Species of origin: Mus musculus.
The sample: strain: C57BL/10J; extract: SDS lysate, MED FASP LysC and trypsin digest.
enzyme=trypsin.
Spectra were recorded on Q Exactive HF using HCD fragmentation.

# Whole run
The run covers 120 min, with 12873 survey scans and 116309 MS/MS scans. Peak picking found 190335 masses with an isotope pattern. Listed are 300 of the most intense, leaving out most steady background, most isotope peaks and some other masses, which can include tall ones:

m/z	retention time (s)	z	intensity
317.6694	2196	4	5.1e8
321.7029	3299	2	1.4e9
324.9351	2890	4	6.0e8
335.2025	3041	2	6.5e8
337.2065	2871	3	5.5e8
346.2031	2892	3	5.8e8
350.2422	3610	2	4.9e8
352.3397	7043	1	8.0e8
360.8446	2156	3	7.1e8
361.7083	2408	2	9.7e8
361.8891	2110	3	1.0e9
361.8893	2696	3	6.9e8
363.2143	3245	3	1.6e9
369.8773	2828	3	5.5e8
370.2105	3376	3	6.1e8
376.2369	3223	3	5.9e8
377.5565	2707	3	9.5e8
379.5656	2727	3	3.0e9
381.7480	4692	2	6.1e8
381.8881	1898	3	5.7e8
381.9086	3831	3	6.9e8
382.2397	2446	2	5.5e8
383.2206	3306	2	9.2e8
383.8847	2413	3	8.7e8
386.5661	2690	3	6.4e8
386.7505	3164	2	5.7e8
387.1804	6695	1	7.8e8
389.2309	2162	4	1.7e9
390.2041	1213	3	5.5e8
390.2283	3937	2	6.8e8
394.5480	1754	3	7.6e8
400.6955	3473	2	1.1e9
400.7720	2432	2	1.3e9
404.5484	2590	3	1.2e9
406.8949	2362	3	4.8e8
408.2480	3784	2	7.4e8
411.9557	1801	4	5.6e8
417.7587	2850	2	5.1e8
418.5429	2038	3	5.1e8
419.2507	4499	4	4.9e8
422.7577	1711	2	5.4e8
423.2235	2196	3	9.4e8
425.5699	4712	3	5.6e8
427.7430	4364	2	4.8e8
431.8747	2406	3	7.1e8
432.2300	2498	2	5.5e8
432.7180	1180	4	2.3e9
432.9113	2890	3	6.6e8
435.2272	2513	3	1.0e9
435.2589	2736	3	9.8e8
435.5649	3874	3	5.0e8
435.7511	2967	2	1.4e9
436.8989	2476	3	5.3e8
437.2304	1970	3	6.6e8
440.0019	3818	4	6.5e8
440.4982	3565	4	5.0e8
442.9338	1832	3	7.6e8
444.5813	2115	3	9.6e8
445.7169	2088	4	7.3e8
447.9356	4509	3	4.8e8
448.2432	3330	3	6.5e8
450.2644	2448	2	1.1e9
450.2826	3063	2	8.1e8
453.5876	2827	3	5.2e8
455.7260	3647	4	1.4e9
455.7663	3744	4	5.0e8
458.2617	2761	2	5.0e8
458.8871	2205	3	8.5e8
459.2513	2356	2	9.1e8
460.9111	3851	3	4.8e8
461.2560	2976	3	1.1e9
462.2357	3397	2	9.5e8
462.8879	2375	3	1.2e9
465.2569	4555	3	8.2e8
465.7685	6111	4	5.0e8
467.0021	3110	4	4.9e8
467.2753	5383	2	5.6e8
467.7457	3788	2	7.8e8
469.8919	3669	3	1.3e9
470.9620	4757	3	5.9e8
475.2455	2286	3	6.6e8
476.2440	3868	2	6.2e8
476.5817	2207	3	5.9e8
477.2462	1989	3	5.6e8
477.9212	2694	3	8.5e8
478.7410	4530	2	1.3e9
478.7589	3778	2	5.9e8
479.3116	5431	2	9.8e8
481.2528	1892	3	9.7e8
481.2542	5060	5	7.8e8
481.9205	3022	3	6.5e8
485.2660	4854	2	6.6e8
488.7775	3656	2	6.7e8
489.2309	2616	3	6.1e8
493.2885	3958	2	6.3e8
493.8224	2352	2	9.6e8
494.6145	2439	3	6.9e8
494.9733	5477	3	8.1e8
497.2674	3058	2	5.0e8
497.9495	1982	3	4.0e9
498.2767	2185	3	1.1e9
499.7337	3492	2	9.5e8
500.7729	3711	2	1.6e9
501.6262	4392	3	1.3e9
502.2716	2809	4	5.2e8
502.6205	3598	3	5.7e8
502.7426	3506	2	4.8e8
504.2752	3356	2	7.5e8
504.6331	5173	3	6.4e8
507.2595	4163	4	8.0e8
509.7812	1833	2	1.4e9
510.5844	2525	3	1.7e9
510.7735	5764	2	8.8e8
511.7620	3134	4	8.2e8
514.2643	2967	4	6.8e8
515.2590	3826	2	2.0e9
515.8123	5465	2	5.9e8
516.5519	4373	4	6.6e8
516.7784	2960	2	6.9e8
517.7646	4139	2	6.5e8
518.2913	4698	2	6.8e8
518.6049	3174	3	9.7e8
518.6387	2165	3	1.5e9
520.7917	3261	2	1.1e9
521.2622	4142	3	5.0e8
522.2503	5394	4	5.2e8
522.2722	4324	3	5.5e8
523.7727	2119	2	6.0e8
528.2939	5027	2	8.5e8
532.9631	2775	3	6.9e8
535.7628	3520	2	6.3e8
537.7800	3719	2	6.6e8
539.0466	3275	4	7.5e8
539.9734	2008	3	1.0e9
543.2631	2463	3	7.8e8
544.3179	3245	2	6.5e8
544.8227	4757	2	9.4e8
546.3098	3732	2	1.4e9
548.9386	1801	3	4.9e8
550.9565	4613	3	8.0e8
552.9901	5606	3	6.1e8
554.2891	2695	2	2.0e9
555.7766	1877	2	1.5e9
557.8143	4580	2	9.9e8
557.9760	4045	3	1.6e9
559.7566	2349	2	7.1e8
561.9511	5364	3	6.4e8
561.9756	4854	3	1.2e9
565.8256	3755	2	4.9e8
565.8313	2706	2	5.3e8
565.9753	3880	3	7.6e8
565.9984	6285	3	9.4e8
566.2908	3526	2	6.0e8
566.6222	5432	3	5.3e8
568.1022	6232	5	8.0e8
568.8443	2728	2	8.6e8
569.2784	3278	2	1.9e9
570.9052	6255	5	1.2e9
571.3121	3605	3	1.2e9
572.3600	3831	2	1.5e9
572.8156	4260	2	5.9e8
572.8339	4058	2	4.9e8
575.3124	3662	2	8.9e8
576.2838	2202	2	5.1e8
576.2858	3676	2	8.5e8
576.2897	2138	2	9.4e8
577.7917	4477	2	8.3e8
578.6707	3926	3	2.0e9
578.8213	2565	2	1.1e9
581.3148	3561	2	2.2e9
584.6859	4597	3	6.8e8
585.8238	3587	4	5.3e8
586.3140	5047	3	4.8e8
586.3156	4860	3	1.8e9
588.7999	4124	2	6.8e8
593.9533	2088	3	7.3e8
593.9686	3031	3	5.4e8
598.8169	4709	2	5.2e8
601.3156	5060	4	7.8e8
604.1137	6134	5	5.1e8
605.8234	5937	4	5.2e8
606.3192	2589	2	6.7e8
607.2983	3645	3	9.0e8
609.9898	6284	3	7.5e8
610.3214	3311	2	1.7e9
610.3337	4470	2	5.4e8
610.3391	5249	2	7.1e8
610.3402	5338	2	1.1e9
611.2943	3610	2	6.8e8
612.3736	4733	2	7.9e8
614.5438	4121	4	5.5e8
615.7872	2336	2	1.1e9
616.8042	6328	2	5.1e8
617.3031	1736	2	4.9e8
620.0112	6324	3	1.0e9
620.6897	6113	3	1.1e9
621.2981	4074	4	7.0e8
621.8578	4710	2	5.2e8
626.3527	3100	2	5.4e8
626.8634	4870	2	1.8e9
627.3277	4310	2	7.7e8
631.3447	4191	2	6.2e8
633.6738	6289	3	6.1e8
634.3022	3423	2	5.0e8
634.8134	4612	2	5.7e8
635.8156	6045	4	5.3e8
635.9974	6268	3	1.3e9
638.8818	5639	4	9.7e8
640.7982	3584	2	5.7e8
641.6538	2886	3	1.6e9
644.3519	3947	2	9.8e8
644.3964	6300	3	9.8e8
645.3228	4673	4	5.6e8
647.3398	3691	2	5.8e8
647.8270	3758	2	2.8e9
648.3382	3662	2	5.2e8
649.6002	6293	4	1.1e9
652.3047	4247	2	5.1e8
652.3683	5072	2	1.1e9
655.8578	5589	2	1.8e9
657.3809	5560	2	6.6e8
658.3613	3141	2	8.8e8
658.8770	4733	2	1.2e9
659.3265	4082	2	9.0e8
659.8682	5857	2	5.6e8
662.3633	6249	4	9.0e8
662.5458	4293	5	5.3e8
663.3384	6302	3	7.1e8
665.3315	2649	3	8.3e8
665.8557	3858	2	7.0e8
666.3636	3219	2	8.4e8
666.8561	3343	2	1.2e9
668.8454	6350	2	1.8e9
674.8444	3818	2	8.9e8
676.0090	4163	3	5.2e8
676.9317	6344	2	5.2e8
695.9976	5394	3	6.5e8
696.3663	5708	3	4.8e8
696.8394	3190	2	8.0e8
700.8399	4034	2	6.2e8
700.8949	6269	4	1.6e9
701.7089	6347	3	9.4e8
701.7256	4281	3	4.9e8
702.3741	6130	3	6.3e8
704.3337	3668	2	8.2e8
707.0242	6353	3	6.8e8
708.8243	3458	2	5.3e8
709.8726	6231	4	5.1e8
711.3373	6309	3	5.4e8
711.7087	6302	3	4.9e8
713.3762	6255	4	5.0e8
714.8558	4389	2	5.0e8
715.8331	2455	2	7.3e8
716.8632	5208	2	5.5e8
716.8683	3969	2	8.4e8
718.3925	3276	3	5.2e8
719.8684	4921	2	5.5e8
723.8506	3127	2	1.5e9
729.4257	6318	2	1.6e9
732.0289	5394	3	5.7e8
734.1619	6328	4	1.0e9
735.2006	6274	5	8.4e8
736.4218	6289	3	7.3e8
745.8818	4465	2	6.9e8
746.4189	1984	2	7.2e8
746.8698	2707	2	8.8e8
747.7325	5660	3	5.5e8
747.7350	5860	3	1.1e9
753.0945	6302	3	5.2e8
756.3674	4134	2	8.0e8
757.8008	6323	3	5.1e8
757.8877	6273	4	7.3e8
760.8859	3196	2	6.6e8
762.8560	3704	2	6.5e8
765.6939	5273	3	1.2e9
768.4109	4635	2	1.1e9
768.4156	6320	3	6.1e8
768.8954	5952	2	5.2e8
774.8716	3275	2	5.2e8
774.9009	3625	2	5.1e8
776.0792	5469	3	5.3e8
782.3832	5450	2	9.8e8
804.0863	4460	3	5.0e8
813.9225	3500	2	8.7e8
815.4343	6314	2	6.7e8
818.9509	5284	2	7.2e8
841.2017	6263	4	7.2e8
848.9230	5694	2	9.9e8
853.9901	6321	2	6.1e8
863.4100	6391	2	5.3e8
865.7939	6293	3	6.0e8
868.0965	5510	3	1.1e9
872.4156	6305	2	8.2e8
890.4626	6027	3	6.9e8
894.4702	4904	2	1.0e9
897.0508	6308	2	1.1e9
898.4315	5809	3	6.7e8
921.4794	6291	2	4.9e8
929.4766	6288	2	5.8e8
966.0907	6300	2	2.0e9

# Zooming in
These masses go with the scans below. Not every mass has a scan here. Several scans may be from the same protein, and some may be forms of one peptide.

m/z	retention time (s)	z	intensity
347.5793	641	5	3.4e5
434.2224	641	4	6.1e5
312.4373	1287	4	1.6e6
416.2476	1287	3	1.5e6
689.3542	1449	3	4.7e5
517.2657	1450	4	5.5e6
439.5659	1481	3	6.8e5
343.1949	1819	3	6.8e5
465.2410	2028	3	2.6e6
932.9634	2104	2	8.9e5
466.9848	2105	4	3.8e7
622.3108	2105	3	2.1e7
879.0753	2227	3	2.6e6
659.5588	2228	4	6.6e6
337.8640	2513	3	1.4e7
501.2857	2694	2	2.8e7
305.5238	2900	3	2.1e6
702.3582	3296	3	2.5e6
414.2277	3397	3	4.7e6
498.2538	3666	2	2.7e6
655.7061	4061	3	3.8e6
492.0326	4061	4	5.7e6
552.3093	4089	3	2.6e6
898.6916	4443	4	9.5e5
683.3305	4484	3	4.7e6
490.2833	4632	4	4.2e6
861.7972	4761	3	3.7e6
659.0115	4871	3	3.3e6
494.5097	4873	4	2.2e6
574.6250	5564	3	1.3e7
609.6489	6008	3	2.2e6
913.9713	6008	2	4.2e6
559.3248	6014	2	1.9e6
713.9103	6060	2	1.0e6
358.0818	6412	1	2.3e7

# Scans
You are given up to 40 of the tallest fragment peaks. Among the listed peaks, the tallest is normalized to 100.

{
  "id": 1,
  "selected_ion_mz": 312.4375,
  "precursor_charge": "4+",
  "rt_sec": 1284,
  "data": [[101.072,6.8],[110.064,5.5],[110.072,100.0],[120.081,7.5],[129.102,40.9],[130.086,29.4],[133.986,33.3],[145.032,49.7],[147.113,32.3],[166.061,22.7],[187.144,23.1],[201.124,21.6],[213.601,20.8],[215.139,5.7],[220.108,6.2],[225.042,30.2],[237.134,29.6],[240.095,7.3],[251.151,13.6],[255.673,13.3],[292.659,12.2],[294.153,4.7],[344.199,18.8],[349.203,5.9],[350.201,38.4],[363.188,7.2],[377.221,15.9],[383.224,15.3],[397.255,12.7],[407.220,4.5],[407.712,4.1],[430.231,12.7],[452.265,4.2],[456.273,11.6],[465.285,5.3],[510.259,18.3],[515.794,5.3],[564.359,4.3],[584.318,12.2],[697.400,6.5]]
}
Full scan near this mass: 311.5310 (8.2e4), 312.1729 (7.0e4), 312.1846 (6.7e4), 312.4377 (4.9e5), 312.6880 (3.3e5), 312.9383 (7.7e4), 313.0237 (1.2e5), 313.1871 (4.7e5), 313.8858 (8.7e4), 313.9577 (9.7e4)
Proposed peptide: VVHTILHQTAK (0.99)
Interpreted peaks: y1 +K at 147.11, y5 at 584.32, y5^2+ at 292.66, y6 +L at 697.40, y6^2+ at 349.20, y8^2+ +TI at 456.27, y9^3+ +H at 350.20, y10^3+ +V at 383.22, y1-18 at 129.10, y1-17 at 130.09, y2-17 at 201.12, y4-17 at 430.23, y9-18^2+ at 515.79, int TI-28 at 187.14, int TI at 215.14, int VH at 237.13, int LH at 251.15, int HTIL at 465.29, Imm-Q at 101.07, Imm-H at 110.07

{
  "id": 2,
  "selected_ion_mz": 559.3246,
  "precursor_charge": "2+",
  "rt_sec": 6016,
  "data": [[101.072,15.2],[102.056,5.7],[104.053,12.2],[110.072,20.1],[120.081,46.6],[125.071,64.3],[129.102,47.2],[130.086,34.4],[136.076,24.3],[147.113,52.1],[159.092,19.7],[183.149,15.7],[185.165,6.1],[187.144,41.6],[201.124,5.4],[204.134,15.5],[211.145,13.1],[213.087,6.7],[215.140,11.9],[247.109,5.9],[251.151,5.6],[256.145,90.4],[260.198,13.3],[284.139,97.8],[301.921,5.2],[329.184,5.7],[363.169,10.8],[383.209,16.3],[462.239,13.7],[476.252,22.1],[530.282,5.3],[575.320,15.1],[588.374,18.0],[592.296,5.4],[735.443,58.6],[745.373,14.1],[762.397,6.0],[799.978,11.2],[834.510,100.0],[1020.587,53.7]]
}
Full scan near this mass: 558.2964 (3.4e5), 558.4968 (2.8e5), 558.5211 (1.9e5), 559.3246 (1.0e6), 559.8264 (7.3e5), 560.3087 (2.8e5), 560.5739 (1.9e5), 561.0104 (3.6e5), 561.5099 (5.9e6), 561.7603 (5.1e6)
Proposed peptide: PWVFSQLIK (0.99)
Interpreted peaks: y1 +K at 147.11, y2 +I at 260.20, y5 +SQL at 588.37, y6 +F at 735.44, y7 +V at 834.51, y8 +W at 1020.59, b2 +PW at 284.14, b3 +V at 383.21, b4 +F at 530.28, b6 +SQ at 745.37, y1-18 at 129.10, y1-17 at 130.09, a2 at 256.15, int SQL at 329.18, int FSQ at 363.17, int VFSQ at 462.24, int FSQL at 476.25, Imm-Q at 101.07, Imm-F at 120.08, Imm-W at 159.09

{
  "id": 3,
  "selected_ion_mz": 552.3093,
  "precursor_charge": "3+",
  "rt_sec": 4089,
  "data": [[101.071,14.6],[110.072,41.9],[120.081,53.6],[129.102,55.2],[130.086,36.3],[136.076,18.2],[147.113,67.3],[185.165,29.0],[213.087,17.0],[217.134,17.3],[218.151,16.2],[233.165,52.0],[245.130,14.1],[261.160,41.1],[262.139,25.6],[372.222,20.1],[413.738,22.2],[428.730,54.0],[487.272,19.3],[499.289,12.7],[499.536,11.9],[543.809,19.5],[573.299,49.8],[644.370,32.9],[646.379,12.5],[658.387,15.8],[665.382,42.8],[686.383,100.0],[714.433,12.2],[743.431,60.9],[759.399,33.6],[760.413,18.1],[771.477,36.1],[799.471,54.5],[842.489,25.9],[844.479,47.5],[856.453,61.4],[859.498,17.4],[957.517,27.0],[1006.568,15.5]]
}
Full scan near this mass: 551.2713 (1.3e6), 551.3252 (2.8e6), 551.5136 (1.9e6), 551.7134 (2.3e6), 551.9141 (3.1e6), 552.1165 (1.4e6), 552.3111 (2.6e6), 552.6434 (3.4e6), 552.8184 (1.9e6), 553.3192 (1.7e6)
Proposed peptide: SRTVELLPDGAANLAK (0.90)
Interpreted peaks: y1 +K at 147.11, y2 +A at 218.15, y7 at 644.37, y8 +D at 759.40, y9 +P at 856.45, y9^2+ at 428.73, b5 at 573.30, b6 +L at 686.38, b7 +L at 799.47, y1-18 at 129.10, y1-17 at 130.09, y5-17 at 499.29, a6 at 658.39, a7 at 771.48

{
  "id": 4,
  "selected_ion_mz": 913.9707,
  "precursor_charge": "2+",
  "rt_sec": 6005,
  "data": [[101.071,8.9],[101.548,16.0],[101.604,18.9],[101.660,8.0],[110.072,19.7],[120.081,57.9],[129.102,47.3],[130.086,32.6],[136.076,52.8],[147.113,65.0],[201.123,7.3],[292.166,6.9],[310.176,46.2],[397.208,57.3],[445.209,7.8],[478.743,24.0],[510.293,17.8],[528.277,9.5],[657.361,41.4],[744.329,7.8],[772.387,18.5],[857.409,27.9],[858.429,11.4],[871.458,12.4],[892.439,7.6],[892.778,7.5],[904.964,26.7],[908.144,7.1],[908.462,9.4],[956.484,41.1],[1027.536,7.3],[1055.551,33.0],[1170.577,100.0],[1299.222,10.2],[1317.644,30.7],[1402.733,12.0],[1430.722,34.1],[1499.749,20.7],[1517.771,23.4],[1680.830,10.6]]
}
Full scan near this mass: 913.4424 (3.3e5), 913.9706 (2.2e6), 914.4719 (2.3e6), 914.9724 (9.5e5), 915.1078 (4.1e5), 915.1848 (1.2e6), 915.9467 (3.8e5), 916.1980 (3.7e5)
Proposed peptide: [+42.0106]-SQSNRELVVDFLSYK (0.99)
Interpreted peaks: y1 +K at 147.11, y2 +Y at 310.18, y3 +S at 397.21, y4 +L at 510.29, y5 +F at 657.36, y6 +D at 772.39, y7 +V at 871.46, b6 at 744.33, b7 +L at 857.41, b8 +V at 956.48, b8^2+ at 478.74, b9 +V at 1055.55, b9^2+ at 528.28, b10 +D at 1170.58, b11 +F at 1317.64, b12 +L at 1430.72, b13 +S at 1517.77, b14 +Y at 1680.83, y1-18 at 129.10, y1-17 at 130.09, y2-18 at 292.17, b13-18 at 1499.75, a12 at 1402.73, parent-18^2+ at 904.96, int LS at 201.12, Imm-Q at 101.07, Imm-F at 120.08, Imm-Y at 136.08

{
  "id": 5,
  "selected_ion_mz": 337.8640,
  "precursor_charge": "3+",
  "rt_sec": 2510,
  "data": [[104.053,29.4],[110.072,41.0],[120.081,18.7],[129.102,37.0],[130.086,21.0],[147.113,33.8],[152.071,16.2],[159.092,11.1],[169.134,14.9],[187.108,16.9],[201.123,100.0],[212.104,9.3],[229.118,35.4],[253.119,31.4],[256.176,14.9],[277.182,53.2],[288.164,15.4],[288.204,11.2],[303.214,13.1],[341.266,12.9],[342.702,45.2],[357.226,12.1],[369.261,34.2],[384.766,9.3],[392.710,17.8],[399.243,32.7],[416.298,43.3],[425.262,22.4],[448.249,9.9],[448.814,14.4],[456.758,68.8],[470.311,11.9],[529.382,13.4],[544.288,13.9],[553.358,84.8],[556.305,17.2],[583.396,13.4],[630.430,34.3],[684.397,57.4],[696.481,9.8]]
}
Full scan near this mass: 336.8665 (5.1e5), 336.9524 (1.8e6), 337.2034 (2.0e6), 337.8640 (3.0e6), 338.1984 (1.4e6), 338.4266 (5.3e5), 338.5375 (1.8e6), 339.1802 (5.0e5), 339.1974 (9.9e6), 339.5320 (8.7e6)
Proposed peptide: VDLMHLRK (0.99)
Interpreted peaks: y1 +K at 147.11, y2 +R at 303.21, y3 +L at 416.30, y4 +H at 553.36, y4^2+ at 277.18, y5 +M at 684.40, y5^2+ at 342.70, y6^2+ +L at 399.24, y7^2+ +D at 456.76, y1-18 at 129.10, y1-17 at 130.09, y7-17^2+ at 448.25, a2 at 187.11, int DL-28 at 201.12, int DL at 229.12, Imm-M at 104.05, Imm-H at 110.07

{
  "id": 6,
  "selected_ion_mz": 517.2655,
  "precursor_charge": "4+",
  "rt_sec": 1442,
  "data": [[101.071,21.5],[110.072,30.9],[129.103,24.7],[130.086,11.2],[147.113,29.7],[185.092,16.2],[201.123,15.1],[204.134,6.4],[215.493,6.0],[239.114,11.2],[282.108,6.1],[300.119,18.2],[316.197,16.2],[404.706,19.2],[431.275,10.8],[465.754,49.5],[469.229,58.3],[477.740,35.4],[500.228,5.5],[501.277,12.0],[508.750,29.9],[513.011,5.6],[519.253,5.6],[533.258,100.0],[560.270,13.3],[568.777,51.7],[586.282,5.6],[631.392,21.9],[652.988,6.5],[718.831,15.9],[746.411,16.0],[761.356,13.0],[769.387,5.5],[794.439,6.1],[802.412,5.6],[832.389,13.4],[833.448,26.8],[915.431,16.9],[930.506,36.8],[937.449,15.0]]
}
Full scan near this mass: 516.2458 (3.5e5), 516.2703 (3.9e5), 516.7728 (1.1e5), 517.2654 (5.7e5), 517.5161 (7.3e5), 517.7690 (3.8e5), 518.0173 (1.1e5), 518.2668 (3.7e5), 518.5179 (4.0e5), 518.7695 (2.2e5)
Proposed peptide: HLRDQSAEQAPSDLSQRK (0.99)
Interpreted peaks: y1 +K at 147.11, y3 +QR at 431.28, y5 +LS at 631.39, y5^2+ at 316.20, y6 +D at 746.41, y7 +S at 833.45, y8 +P at 930.51, y8^2+ at 465.75, y9^2+ +A at 501.28, b7^2+ at 404.71, b8 +E at 937.45, b8^2+ at 469.23, b9^2+ +Q at 533.26, b10^2+ +A at 568.78, y1-18 at 129.10, y1-17 at 130.09, b10-17^2+ at 560.27, parent-17^4+ at 513.01, int PS at 185.09, int LS at 201.12, int PSD-18 at 282.11, int PSD at 300.12, Imm-Q at 101.07, Imm-H at 110.07

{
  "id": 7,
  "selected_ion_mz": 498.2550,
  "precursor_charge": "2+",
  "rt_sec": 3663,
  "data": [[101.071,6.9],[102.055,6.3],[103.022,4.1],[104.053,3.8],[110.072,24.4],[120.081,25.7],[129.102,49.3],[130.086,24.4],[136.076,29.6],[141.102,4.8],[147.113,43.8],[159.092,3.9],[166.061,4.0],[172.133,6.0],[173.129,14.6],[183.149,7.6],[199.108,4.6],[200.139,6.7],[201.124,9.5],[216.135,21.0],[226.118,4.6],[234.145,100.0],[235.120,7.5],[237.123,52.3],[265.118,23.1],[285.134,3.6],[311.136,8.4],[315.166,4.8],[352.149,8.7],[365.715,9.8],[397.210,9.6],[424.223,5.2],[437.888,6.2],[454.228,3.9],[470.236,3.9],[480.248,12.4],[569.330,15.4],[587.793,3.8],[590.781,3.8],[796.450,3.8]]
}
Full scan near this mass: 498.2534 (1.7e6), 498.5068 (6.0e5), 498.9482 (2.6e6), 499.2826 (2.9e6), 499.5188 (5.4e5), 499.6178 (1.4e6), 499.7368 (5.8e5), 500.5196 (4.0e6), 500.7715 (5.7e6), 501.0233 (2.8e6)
Proposed peptide: unassigned

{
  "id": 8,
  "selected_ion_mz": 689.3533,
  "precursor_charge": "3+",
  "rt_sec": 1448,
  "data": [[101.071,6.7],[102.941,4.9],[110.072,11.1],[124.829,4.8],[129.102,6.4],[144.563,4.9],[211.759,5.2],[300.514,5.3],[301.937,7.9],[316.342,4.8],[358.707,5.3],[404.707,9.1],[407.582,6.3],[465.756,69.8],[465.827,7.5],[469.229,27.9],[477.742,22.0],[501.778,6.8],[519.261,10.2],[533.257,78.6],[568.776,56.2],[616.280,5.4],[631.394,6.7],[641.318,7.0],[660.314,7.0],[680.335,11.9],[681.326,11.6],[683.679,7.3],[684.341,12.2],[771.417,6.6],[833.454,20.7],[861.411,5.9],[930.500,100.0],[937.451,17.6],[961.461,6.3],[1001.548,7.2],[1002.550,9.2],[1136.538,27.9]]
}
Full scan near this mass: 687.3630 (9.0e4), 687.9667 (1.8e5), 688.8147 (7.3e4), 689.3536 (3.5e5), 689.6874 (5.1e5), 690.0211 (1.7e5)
Same neutral mass as scan 6, in a different charge state and at about the same time. Shared peaks include that scan's b8, b8^2+, b9^2+, b10^2+, y5, y7, y8 and y8^2+.
Proposed peptide: HLRDQSAEQAPSDLSQRK (0.90)
Interpreted peaks: y5 at 631.39, y7 +SD at 833.45, y8 +P at 930.50, y8^2+ at 465.76, y9 +A at 1001.55, b7^2+ at 404.71, b8 +E at 937.45, b8^2+ at 469.23, b9^2+ +Q at 533.26, b10 +A at 1136.54, b10^2+ at 568.78, y1-18 at 129.10, parent-17^3+ at 683.68, Imm-Q at 101.07, Imm-H at 110.07

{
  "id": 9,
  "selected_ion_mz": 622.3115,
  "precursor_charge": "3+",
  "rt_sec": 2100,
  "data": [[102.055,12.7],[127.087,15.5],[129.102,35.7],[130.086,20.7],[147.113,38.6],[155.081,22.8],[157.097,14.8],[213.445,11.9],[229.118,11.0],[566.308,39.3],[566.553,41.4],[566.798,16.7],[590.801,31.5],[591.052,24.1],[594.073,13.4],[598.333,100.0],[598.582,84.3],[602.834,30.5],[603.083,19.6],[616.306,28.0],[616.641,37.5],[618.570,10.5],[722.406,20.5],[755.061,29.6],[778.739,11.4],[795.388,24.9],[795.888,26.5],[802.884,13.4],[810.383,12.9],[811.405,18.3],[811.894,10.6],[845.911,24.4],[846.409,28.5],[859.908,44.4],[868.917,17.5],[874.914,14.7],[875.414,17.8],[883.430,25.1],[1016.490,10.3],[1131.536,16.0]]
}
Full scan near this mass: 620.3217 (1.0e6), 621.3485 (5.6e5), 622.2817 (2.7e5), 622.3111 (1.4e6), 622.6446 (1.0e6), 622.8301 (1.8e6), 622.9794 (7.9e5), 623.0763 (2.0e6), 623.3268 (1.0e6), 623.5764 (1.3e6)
Proposed peptide: VGSPSSRIDRADFSNEK (0.90)
Interpreted peaks: y1 +K at 147.11, y14^2+ at 811.41, y16^2+ +GS at 883.43, b2 +VG at 157.10, b15^2+ at 795.39, b16^2+ +E at 859.91, y1-17 at 130.09, y14-17^2+ at 802.88, y15-18^2+ at 845.91, y15-17^2+ at 846.41, y16-17^2+ at 874.91, a2 at 129.10, parent-18^3+ at 616.31, parent-17^3+ at 616.64, Imm-E at 102.06, b15^2+ isotope at 795.89, y16-17^2+ isotope at 875.41

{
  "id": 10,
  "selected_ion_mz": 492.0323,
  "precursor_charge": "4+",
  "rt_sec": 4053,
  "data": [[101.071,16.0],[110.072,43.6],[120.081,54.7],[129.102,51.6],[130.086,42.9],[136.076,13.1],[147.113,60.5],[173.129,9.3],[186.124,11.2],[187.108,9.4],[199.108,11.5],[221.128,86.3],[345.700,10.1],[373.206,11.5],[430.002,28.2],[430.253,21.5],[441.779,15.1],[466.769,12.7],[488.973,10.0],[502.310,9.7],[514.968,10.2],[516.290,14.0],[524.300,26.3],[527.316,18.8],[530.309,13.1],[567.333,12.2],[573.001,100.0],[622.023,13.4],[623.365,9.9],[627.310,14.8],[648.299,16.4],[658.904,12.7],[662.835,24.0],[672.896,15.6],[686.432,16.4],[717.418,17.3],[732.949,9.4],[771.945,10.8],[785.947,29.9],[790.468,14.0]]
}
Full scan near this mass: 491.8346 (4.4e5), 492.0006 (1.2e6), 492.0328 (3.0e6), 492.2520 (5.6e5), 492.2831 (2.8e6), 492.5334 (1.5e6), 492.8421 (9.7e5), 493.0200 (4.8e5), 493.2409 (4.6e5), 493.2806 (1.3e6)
Proposed peptide: TFHDLVRVIRQQVPEK (0.90)
Interpreted peaks: y1 +K at 147.11, y3 +PE at 373.21, y3^2+ at 187.11, y12^2+ at 732.95, y12^3+ at 488.97, y13^2+ +D at 790.47, y13^3+ at 527.32, y14^3+ +H at 573.00, y14^4+ at 430.00, y15^3+ +F at 622.02, y15^4+ at 466.77, y1-18 at 129.10, y1-17 at 130.09, a2 at 221.13, Imm-Q at 101.07, Imm-H at 110.07, Imm-F at 120.08, y14^4+ isotope at 430.25

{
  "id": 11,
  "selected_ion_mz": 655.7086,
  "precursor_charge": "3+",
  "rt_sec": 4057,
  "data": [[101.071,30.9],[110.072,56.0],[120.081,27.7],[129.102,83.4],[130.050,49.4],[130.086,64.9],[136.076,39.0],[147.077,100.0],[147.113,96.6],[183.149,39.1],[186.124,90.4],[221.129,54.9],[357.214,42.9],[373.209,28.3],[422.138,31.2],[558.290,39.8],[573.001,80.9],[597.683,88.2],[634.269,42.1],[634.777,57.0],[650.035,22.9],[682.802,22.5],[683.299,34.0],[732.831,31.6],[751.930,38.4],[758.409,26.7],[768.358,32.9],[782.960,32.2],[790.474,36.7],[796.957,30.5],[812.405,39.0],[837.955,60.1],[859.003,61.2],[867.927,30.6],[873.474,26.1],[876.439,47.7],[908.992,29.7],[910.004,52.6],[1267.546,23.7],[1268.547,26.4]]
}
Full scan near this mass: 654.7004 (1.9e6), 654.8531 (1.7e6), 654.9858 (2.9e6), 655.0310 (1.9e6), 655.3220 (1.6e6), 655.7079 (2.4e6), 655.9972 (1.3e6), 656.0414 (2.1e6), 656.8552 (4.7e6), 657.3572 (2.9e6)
The same neutral mass as scan 10, in a different charge state and at about the same time. Shared peaks include scan 10's y1, y3, y13^2+ and y14^3+.
Proposed peptide: TFHDLVRVIRQQVPEK (0.90)
Interpreted peaks: y1 +K at 147.11, y3 +PE at 373.21, y13^2+ at 790.47, y14^2+ +H at 859.00, y14^3+ at 573.00, b13^2+ at 796.96, b15^2+ +PE at 910.00, y1-18 at 129.10, y1-17 at 130.09, a2 at 221.13, parent-17^3+ at 650.04, Imm-Q at 101.07, Imm-H at 110.07, Imm-F at 120.08

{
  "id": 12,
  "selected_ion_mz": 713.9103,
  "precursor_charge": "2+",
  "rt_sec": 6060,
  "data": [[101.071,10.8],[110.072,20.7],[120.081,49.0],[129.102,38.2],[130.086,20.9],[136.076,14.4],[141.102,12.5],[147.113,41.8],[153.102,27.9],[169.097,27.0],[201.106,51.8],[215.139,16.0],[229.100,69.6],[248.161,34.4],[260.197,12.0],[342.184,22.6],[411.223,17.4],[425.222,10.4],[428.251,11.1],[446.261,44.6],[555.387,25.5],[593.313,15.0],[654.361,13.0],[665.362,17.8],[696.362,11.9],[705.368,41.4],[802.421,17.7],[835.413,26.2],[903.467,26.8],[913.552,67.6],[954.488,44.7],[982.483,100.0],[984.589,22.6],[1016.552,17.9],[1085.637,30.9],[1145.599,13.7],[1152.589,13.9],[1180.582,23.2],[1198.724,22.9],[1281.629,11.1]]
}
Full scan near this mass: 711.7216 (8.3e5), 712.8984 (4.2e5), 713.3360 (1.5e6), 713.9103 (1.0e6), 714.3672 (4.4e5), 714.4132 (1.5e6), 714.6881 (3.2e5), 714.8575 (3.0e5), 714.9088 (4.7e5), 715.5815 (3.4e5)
Proposed peptide: PMLTAPNFPVVIK (0.99)
Interpreted peaks: y1 +K at 147.11, y2 +I at 260.20, y5 +PVV at 555.39, y8 +PNF at 913.55, y9 +A at 984.59, y10 +T at 1085.64, y11 +L at 1198.72, b2 +PM at 229.10, b3 +L at 342.18, y1-18 at 129.10, y1-17 at 130.09, b4-18 at 425.22, b6-18 at 593.31, a2 at 201.11, int AP-28 at 141.10, int AP at 169.10, int LT at 215.14, int PNFPVV at 654.36, Imm-F at 120.08

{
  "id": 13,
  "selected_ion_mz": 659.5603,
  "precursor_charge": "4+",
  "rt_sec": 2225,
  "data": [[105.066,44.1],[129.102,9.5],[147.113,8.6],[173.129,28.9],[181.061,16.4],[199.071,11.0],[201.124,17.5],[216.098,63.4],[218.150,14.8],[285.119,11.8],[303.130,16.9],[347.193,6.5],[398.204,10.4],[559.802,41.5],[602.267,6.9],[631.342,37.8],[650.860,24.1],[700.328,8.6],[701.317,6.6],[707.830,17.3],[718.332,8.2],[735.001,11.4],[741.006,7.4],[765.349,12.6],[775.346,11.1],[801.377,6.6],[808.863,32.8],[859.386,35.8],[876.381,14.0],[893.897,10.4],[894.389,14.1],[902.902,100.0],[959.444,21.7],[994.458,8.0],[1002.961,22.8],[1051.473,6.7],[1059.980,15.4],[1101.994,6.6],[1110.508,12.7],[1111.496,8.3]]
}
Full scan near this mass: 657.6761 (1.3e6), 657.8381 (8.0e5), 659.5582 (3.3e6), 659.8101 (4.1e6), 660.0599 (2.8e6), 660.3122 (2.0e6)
Proposed peptide: SQSLTNSLSTSDTSHRGTPSEDEAK (0.99)
Interpreted peaks: y1 +K at 147.11, y2 +A at 218.15, y3 +E at 347.19, y7 at 775.35, y13^2+ at 707.83, y14^2+ +D at 765.35, y15^2+ +S at 808.86, y16^2+ +T at 859.39, y17^2+ +S at 902.90, y17^3+ at 602.27, y18^2+ +L at 959.44, y19^2+ +S at 1002.96, y20^2+ +N at 1059.98, y21^2+ +T at 1110.51, b2 +SQ at 216.10, b3 +S at 303.13, b7 at 718.33, y1-18 at 129.10, y2-17 at 201.12, y17-18^2+ at 893.90, y17-17^2+ at 894.39, y20-17^2+ at 1051.47, y21-17^2+ at 1101.99, b2-17 at 199.07, b3-18 at 285.12, b4-18 at 398.20, b7-18 at 700.33, b7-17 at 701.32

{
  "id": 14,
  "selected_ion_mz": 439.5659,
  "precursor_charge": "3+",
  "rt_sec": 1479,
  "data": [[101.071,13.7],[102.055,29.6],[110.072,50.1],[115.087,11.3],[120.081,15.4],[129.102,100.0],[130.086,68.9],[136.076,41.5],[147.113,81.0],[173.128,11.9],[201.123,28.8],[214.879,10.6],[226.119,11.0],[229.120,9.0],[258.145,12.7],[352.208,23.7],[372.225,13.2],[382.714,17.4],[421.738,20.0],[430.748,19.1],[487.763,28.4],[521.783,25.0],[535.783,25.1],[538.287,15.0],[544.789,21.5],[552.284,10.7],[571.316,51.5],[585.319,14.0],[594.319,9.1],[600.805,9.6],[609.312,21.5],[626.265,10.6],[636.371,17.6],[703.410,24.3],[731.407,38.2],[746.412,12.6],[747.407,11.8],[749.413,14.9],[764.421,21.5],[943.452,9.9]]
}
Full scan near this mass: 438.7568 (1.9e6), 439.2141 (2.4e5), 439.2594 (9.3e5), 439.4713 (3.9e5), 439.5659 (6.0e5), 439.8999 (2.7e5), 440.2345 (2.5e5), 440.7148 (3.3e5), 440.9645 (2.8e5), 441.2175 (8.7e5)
Proposed peptide: VENEVDRSIQK (0.99)
Interpreted peaks: y1 +K at 147.11, y6 at 746.41, y8^2+ +EV at 487.76, y9^2+ +N at 544.79, y10^2+ +E at 609.31, b2 +VE at 229.12, y1-18 at 129.10, y1-17 at 130.09, y2-17 at 258.15, y9-18^2+ at 535.78, y10-17^2+ at 600.81, a2 at 201.12, Imm-Q at 101.07, Imm-E at 102.06

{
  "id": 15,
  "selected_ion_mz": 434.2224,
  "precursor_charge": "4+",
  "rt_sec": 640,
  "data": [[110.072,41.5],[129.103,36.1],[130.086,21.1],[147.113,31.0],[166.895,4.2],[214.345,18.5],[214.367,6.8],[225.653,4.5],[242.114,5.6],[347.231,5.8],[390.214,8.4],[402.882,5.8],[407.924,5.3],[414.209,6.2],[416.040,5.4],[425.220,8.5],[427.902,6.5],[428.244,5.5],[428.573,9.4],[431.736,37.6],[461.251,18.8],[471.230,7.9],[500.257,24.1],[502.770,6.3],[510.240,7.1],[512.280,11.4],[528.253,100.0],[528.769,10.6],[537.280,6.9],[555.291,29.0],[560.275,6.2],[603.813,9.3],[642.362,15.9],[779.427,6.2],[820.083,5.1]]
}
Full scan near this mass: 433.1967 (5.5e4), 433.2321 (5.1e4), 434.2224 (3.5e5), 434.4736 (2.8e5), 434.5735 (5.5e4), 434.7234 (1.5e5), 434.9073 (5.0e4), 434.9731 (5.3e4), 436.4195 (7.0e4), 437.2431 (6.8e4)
Proposed peptide: GRAEGGPSTAAHSAHTVK (0.99)
Interpreted peaks: y1 +K at 147.11, y3 +TV at 347.23, y6 +SAH at 642.36, y7 +H at 779.43, y7^2+ at 390.21, y9^2+ +AA at 461.25, y11^2+ +ST at 555.29, y12^2+ +P at 603.81, y12^3+ at 402.88, b4 at 414.21, b5 +G at 471.23, b6 +G at 528.25, y1-18 at 129.10, y1-17 at 130.09, y10-18^2+ at 502.77, b6-18 at 510.24, a6 at 500.26, int GPS at 242.11, Imm-H at 110.07

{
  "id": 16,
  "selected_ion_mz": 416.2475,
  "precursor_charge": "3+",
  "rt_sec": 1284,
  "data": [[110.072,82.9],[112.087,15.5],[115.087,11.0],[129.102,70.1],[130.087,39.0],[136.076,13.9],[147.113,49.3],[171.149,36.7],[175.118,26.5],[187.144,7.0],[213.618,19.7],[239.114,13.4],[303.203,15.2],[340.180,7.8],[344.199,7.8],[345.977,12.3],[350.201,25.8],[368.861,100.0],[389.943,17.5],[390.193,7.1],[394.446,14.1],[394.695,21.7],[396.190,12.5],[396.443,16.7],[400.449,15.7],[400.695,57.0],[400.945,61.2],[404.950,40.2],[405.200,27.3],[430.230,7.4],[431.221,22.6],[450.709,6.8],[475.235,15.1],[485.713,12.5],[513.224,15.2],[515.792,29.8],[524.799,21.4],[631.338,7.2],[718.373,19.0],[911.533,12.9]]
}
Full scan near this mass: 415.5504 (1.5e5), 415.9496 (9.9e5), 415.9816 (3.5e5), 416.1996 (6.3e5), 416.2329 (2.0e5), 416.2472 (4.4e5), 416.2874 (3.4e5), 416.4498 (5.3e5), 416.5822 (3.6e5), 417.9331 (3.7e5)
Proposed peptide: VVHTILHQTAK (0.90)
Interpreted peaks: y1 +K at 147.11, y8 at 911.53, y9^2+ +H at 524.80, y9^3+ at 350.20, y1-18 at 129.10, y1-17 at 130.09, y4-17 at 430.23, y9-18^2+ at 515.79, a2 at 171.15, Imm-H at 110.07

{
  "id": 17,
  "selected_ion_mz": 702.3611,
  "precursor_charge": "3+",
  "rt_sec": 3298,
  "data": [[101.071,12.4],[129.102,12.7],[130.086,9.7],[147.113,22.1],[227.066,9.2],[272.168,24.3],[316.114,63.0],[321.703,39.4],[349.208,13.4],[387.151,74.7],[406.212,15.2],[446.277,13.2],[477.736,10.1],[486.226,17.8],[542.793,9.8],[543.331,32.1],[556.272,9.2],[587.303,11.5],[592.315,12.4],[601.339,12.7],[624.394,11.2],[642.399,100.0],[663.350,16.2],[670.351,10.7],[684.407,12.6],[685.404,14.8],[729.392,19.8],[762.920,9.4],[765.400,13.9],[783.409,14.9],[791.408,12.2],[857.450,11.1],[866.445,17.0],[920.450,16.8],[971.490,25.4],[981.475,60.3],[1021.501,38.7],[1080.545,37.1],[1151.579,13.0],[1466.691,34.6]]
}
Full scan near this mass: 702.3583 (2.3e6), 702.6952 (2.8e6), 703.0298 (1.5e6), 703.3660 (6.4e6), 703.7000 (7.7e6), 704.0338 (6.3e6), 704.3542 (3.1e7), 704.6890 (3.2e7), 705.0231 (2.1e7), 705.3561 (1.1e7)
Proposed peptide: TERTIQQNITEQASVMQK (0.99)
Interpreted peaks: y1 +K at 147.11, y3 +MQ at 406.21, y5 +SV at 592.32, y6 +A at 663.35, y7 +Q at 791.41, y8 +E at 920.45, y9 +T at 1021.50, b5 at 601.34, b6 +Q at 729.39, b7 +Q at 857.45, b8 +N at 971.49, b9^2+ +I at 542.79, y1-18 at 129.10, y1-17 at 130.09, b8-17^2+ at 477.74, Imm-Q at 101.07

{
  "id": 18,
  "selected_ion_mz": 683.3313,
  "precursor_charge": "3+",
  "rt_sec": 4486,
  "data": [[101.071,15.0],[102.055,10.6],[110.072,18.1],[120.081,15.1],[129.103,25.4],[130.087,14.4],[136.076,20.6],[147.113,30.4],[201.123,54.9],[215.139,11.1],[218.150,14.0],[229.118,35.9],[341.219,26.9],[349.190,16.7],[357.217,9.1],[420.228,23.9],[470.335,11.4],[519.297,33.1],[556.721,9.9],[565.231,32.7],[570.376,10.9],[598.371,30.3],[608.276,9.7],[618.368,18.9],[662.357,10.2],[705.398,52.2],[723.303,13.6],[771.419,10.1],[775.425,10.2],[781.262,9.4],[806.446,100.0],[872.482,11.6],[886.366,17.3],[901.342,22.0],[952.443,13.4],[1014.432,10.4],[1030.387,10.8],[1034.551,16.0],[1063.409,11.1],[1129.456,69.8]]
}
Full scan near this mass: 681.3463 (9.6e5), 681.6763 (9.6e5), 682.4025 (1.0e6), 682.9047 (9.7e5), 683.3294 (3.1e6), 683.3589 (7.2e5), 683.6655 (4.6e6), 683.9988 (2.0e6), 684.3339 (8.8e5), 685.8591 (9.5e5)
Proposed peptide: VENQHDYQDITSVVAMAK (0.99)
Interpreted peaks: y1 +K at 147.11, y2 +A at 218.15, y3 +M at 349.19, y4 +A at 420.23, y5 +V at 519.30, y6 +V at 618.37, y7 +S at 705.40, y8 +T at 806.45, y10 +DI at 1034.55, b2 +VE at 229.12, b5 +NQH at 608.28, b6 +D at 723.30, b7 +Y at 886.37, b8 +Q at 1014.43, b9 +D at 1129.46, b9^2+ at 565.23, y1-18 at 129.10, y1-17 at 130.09, b9-17^2+ at 556.72, a2 at 201.12, int IT at 215.14, Imm-Q at 101.07, Imm-E at 102.06, Imm-H at 110.07, Imm-Y at 136.08

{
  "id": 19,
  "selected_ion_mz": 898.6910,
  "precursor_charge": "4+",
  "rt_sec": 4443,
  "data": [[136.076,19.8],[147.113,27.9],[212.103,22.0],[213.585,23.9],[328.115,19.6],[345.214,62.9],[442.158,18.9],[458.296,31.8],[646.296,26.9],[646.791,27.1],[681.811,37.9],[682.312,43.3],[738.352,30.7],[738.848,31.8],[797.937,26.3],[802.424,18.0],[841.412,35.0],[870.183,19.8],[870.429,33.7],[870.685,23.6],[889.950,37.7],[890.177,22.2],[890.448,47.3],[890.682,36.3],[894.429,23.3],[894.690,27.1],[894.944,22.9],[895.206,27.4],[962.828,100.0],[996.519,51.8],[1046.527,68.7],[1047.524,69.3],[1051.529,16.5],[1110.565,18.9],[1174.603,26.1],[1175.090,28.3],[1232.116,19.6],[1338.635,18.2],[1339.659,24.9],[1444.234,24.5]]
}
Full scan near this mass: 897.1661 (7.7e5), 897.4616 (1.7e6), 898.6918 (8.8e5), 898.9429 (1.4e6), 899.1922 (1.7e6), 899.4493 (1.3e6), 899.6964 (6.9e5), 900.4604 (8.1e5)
Proposed peptide: NPDDYTPVNIDGAHAQRVGDVQGQELESQLPTK (0.90)
Interpreted peaks: y1 +K at 147.11, y3 +PT at 345.21, y4 +L at 458.30, y7 +ESQ at 802.42, y20^2+ at 1110.57, y22^2+ +GA at 1174.60, y23^2+ +D at 1232.12, y27^3+ at 962.83, y28^3+ +T at 996.52, y32^4+ at 870.18, b2 +NP at 212.10, b4 +DD at 442.16, parent-17^4+ at 894.43, int PDD at 328.12, Imm-Y at 136.08, y32^4+ isotope at 870.43, y32^4+ 2nd isotope at 870.69

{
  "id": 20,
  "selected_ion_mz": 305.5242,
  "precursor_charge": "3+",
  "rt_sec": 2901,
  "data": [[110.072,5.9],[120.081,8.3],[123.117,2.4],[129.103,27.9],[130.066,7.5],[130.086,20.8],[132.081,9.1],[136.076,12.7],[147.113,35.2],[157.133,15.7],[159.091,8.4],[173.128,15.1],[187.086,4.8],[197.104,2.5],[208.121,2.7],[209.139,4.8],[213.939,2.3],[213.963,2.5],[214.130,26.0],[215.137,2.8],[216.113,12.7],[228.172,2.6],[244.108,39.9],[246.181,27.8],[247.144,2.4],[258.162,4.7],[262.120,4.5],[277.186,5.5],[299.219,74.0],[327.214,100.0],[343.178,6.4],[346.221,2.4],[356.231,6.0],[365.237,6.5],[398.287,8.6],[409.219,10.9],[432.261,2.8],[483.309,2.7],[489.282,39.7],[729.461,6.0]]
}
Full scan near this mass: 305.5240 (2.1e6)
Proposed peptide: RGLVGWVK (0.99)
Interpreted peaks: y1 +K at 147.11, y2 +V at 246.18, y3 +W at 432.26, y4 +G at 489.28, b2 +RG at 214.13, b3 +L at 327.21, b5 +VG at 483.31, y1-18 at 129.10, y1-17 at 130.09, y2-18 at 228.17, y3-17^2+ at 208.12, b2-17 at 197.10, a3 at 299.22, int GW-28 at 216.11, int GW at 244.11, int VGW at 343.18, Imm-W at 159.09

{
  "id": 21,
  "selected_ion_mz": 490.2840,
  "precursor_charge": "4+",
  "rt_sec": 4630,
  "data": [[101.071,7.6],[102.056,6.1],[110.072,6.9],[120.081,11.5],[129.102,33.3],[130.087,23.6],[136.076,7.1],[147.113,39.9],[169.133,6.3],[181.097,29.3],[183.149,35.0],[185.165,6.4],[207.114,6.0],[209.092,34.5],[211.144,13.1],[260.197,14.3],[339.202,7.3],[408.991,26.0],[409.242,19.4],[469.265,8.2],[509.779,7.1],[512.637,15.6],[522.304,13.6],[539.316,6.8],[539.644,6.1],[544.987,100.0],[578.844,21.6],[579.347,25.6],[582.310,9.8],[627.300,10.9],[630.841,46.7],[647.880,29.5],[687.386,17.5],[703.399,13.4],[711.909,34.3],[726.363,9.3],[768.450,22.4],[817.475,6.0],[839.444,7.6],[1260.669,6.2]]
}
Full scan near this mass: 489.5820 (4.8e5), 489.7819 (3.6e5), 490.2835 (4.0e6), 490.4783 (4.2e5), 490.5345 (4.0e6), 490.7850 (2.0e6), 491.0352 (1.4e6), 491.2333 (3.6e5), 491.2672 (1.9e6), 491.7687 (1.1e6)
Proposed peptide: EPVPLQHGDRITIEILK (0.90)
Interpreted peaks: y1 +K at 147.11, y2 +L at 260.20, y10^2+ at 579.35, y11^2+ +H at 647.88, y12^2+ +Q at 711.91, y13^2+ +L at 768.45, y13^3+ at 512.64, y14^3+ +P at 544.99, y14^4+ at 408.99, y1-18 at 129.10, y1-17 at 130.09, y12-17^2+ at 703.40, b2-18 at 209.09, a1 at 102.06, int PL-28 at 183.15, int PL at 211.14, int PLQ at 339.20, Imm-Q at 101.07, Imm-H at 110.07, y14^4+ isotope at 409.24

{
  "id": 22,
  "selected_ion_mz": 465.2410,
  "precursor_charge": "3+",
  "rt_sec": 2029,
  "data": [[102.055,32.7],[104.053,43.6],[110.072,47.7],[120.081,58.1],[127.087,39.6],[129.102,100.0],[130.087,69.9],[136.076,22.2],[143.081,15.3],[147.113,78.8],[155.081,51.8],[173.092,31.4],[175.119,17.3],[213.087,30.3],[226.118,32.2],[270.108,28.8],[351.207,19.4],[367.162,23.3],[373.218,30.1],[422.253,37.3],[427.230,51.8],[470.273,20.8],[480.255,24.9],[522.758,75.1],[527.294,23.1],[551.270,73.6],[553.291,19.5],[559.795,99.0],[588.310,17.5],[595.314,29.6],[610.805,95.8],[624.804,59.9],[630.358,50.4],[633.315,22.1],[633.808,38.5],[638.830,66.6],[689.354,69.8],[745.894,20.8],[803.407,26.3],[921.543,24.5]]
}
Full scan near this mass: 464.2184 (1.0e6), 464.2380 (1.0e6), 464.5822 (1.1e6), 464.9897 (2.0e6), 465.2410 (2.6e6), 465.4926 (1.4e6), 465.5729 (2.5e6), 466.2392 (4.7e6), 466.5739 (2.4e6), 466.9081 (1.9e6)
Proposed peptide: unknown

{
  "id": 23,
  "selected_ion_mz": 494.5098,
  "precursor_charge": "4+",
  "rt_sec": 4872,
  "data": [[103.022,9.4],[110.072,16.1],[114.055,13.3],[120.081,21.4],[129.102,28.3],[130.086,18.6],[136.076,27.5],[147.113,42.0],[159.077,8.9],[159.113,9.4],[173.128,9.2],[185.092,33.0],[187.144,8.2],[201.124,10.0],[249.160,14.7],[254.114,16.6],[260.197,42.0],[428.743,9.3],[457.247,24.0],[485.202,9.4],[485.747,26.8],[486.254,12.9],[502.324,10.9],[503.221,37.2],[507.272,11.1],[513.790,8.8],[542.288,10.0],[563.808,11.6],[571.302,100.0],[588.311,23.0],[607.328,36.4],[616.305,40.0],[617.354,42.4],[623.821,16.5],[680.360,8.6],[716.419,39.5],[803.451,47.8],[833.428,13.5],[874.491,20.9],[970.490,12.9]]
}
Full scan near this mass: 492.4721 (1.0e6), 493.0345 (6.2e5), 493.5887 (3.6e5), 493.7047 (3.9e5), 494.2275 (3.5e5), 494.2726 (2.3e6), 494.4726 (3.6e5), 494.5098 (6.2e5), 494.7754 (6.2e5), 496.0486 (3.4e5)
Proposed peptide: DRSGSLLYLHDTLEDIK (0.99)
Interpreted peaks: y1 +K at 147.11, y2 +I at 260.20, y5 +LED at 617.35, y7 +DT at 833.43, y8 +H at 970.49, y8^2+ at 485.75, y9^2+ +L at 542.29, y10^2+ +Y at 623.82, y11^2+ +L at 680.36, b5 at 503.22, b6 +L at 616.31, y1-18 at 129.10, y1-17 at 130.09, y4-18 at 486.25, a6 at 588.31, int SL-28 at 173.13, int SL at 201.12, Imm-H at 110.07, Imm-Y at 136.08

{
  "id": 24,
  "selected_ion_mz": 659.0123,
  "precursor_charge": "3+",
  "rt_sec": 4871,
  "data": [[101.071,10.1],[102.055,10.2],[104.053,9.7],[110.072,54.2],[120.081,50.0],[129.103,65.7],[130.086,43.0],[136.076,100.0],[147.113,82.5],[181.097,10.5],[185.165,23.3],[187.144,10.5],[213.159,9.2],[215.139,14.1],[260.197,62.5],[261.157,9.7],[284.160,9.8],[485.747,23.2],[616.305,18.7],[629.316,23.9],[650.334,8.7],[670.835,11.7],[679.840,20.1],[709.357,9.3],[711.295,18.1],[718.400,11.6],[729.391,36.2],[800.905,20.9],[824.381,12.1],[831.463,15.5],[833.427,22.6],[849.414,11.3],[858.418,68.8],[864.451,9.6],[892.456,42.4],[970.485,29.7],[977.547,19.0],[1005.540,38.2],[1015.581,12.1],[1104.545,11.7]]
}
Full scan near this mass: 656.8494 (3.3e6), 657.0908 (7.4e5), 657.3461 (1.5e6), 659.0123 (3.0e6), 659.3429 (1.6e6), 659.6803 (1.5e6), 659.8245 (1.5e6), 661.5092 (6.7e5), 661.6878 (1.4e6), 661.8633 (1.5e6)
The same neutral mass as scan 23, at another charge and at about the same time. Shared peaks include scan 23's b6, y1, y2, y7, y8 and y8^2+.
Proposed peptide: DRSGSLLYLHDTLEDIK (0.99)
Interpreted peaks: y1 +K at 147.11, y2 +I at 260.20, y6 at 718.40, y7 +D at 833.43, y8 +H at 970.49, y8^2+ at 485.75, b6 at 616.31, b7 +L at 729.39, b8 +Y at 892.46, b9 +L at 1005.54, b11^2+ +HD at 629.32, b12^2+ +T at 679.84, b14^2+ +LE at 800.91, b15^2+ +D at 858.42, y1-18 at 129.10, y1-17 at 130.09, b12-18^2+ at 670.84, b15-18^2+ at 849.41, a9 at 977.55, int TL-28 at 187.14, int TL at 215.14, Imm-E at 102.06, Imm-H at 110.07, Imm-Y at 136.08

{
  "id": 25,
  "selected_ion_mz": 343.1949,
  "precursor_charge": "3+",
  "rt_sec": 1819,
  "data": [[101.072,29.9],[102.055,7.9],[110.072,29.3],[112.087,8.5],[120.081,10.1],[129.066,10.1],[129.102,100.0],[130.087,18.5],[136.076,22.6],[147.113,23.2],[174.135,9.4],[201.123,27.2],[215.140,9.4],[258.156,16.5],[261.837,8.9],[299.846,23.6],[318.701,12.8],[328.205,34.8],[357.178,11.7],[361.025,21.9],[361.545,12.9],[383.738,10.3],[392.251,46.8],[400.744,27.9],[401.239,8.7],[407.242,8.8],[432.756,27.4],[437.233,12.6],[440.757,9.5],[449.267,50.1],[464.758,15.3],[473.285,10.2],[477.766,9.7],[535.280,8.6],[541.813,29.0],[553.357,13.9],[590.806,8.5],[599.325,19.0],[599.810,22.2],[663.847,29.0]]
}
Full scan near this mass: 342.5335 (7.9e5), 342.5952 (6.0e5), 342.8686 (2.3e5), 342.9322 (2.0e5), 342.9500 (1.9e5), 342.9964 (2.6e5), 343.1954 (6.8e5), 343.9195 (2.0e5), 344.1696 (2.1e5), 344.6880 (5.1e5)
Compared with scan 5, this peptide measures about 15.99 Da heavier. The peaks in common include scan 5's y1 and y4. Shifted by that mass, divided by the ion's charge: scan 5's y6^2+ to 407.24, y7^2+ to 464.76.
Proposed peptide: VDLM[+15.9949]HLRK (0.90)
Interpreted peaks: y1 +K at 147.11, y4 +HLR at 553.36, y6^2+ +LM[+15.9949] at 407.24, y7^2+ +D at 464.76, y1-18 at 129.10, y1-17 at 130.09, y7-64^2+ at 432.76, Imm-H at 110.07, Imm-R-17 at 112.09

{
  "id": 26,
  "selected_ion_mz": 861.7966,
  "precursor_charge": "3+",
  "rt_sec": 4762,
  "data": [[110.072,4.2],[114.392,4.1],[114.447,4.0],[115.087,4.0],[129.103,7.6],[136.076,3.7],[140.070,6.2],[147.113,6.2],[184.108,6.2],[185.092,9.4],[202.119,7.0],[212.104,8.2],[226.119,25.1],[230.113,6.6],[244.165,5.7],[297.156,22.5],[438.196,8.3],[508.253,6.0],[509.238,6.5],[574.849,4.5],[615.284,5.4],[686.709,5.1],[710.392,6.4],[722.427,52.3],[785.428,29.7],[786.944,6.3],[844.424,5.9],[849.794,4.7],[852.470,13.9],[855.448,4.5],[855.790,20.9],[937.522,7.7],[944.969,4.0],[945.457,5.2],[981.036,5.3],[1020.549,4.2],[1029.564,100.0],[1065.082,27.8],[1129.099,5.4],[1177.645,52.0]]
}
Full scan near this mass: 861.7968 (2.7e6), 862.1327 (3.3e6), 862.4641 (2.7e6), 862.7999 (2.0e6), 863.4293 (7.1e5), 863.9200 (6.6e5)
Proposed peptide: QTPQAPSGLMEPPTPVTPVVQRPR (0.90)
Interpreted peaks: y10^2+ at 574.85, y13^2+ +PPT at 722.43, y14^2+ +E at 786.94, y15^2+ +M at 852.47, y17^2+ +GL at 937.52, y18^2+ +S at 981.04, y19^2+ +P at 1029.56, y20^2+ +A at 1065.08, y22^2+ +PQ at 1177.65, y22^3+ at 785.43, b2 +QT at 230.11, y19-18^2+ at 1020.55, b2-18 at 212.10, b4-17 at 438.20, b5-18 at 508.25, b5-17 at 509.24, a2 at 202.12, parent-18^3+ at 855.79, int PS at 185.09, int PQ at 226.12, int PQA at 297.16, int PSGLME at 615.28

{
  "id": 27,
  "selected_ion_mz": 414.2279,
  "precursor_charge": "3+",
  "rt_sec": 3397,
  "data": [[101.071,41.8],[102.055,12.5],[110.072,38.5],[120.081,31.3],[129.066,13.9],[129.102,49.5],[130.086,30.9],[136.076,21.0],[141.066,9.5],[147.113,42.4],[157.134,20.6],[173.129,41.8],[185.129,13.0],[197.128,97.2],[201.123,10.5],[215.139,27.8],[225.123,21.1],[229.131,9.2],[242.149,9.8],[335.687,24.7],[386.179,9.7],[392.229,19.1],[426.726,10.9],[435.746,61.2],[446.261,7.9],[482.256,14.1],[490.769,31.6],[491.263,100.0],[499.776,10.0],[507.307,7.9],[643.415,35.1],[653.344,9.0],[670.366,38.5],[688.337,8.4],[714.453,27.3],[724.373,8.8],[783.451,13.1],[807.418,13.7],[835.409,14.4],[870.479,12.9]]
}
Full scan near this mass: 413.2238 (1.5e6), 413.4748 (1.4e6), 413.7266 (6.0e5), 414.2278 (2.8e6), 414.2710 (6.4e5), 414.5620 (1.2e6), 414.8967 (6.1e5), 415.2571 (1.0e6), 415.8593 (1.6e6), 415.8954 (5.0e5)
Proposed peptide: ELQSLYRGFK (0.99)
Interpreted peaks: y1 +K at 147.11, y4 +RGF at 507.31, y5 +Y at 670.37, y5^2+ at 335.69, y6 +L at 783.45, y6^2+ at 392.23, y7 +S at 870.48, y7^2+ at 435.75, y8^2+ +Q at 499.78, y1-18 at 129.10, y1-17 at 130.09, y5-17 at 653.34, y8-18^2+ at 490.77, y8-17^2+ at 491.26, b2-18 at 225.12, a1 at 102.06, a2 at 215.14, int SL-28 at 173.13, int SL at 201.12, int LQ at 242.15, Imm-Q at 101.07, Imm-F at 120.08, Imm-Y at 136.08

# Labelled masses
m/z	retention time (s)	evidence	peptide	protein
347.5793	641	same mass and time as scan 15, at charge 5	GRAEGGPSTAAHSAHTVK	Vcpip1
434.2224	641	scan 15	GRAEGGPSTAAHSAHTVK	Vcpip1
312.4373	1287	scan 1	VVHTILHQTAK	Vcpip1
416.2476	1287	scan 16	VVHTILHQTAK	Vcpip1
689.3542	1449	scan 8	HLRDQSAEQAPSDLSQRK	Vcpip1
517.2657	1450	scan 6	HLRDQSAEQAPSDLSQRK	Vcpip1
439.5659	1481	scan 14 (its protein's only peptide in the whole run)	VENEVDRSIQK	Tspan3 (rests on one peptide)
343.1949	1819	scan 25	VDLM[+15.9949]HLRK	Mras
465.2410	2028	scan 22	unknown	-
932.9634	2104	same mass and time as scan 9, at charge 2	VGSPSSRIDRADFSNEK	Acyp2
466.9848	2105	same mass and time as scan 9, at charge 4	VGSPSSRIDRADFSNEK	Acyp2
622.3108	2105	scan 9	VGSPSSRIDRADFSNEK	Acyp2
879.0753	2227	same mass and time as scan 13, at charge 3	SQSLTNSLSTSDTSHRGTPSEDEAK	Syn3
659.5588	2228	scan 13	SQSLTNSLSTSDTSHRGTPSEDEAK	Syn3
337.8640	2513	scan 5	VDLMHLRK	Mras
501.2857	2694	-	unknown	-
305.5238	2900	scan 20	RGLVGWVK	Acyp2
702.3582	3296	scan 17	TERTIQQNITEQASVMQK	Vcpip1
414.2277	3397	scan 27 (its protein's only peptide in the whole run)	ELQSLYRGFK	Kcnip3 (rests on one peptide)
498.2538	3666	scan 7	unknown	-
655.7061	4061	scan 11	TFHDLVRVIRQQVPEK	Mras
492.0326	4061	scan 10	TFHDLVRVIRQQVPEK	Mras
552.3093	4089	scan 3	SRTVELLPDGAANLAK	Ccdc22
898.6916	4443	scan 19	NPDDYTPVNIDGAHAQRVGDVQGQELESQLPTK	Vcpip1
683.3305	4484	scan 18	VENQHDYQDITSVVAMAK	Syn3
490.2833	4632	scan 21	EPVPLQHGDRITIEILK	Vcpip1
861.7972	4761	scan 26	QTPQAPSGLMEPPTPVTPVVQRPR	Syn3
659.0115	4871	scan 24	DRSGSLLYLHDTLEDIK	Vcpip1
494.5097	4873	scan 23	DRSGSLLYLHDTLEDIK	Vcpip1
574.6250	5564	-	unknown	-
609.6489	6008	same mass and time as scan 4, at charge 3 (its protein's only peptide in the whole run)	[+42.0106]-SQSNRELVVDFLSYK	Bcl2l1 (rests on one peptide)
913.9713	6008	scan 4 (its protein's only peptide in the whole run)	[+42.0106]-SQSNRELVVDFLSYK	Bcl2l1 (rests on one peptide)
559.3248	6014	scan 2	PWVFSQLIK	Syn3
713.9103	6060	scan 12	PMLTAPNFPVVIK	Syn3
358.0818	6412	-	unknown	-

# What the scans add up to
- Scans 1, 6, 8, 15, 16, 17, 19, 21, 23 and 24: 7 peptides of Deubiquitinating protein VCPIP1 (Vcpip1, Q8CDG3). These scans cover residues 182-198, 646-656, 658-690, 711-728, 835-869 and 1122-1139 of its 1220 residues.
- Scans 2, 12, 13, 18 and 26: 5 peptides of Synapsin-3 (Syn3, Q8JZP2). These scans cover residues 69-92, 204-212, 235-247, 260-277 and 538-562 of its 579 residues.
- Scans 5, 10, 11 and 25: 2 peptides of Ras-related protein M-Ras (Mras, O08989). These scans cover residues 128-135 and 167-182 of its 208 residues.
- Scans 9 and 20: 2 peptides of Acylphosphatase-2 (Acyp2, P56375). These scans cover residues 41-48 and 76-92 of its 106 residues.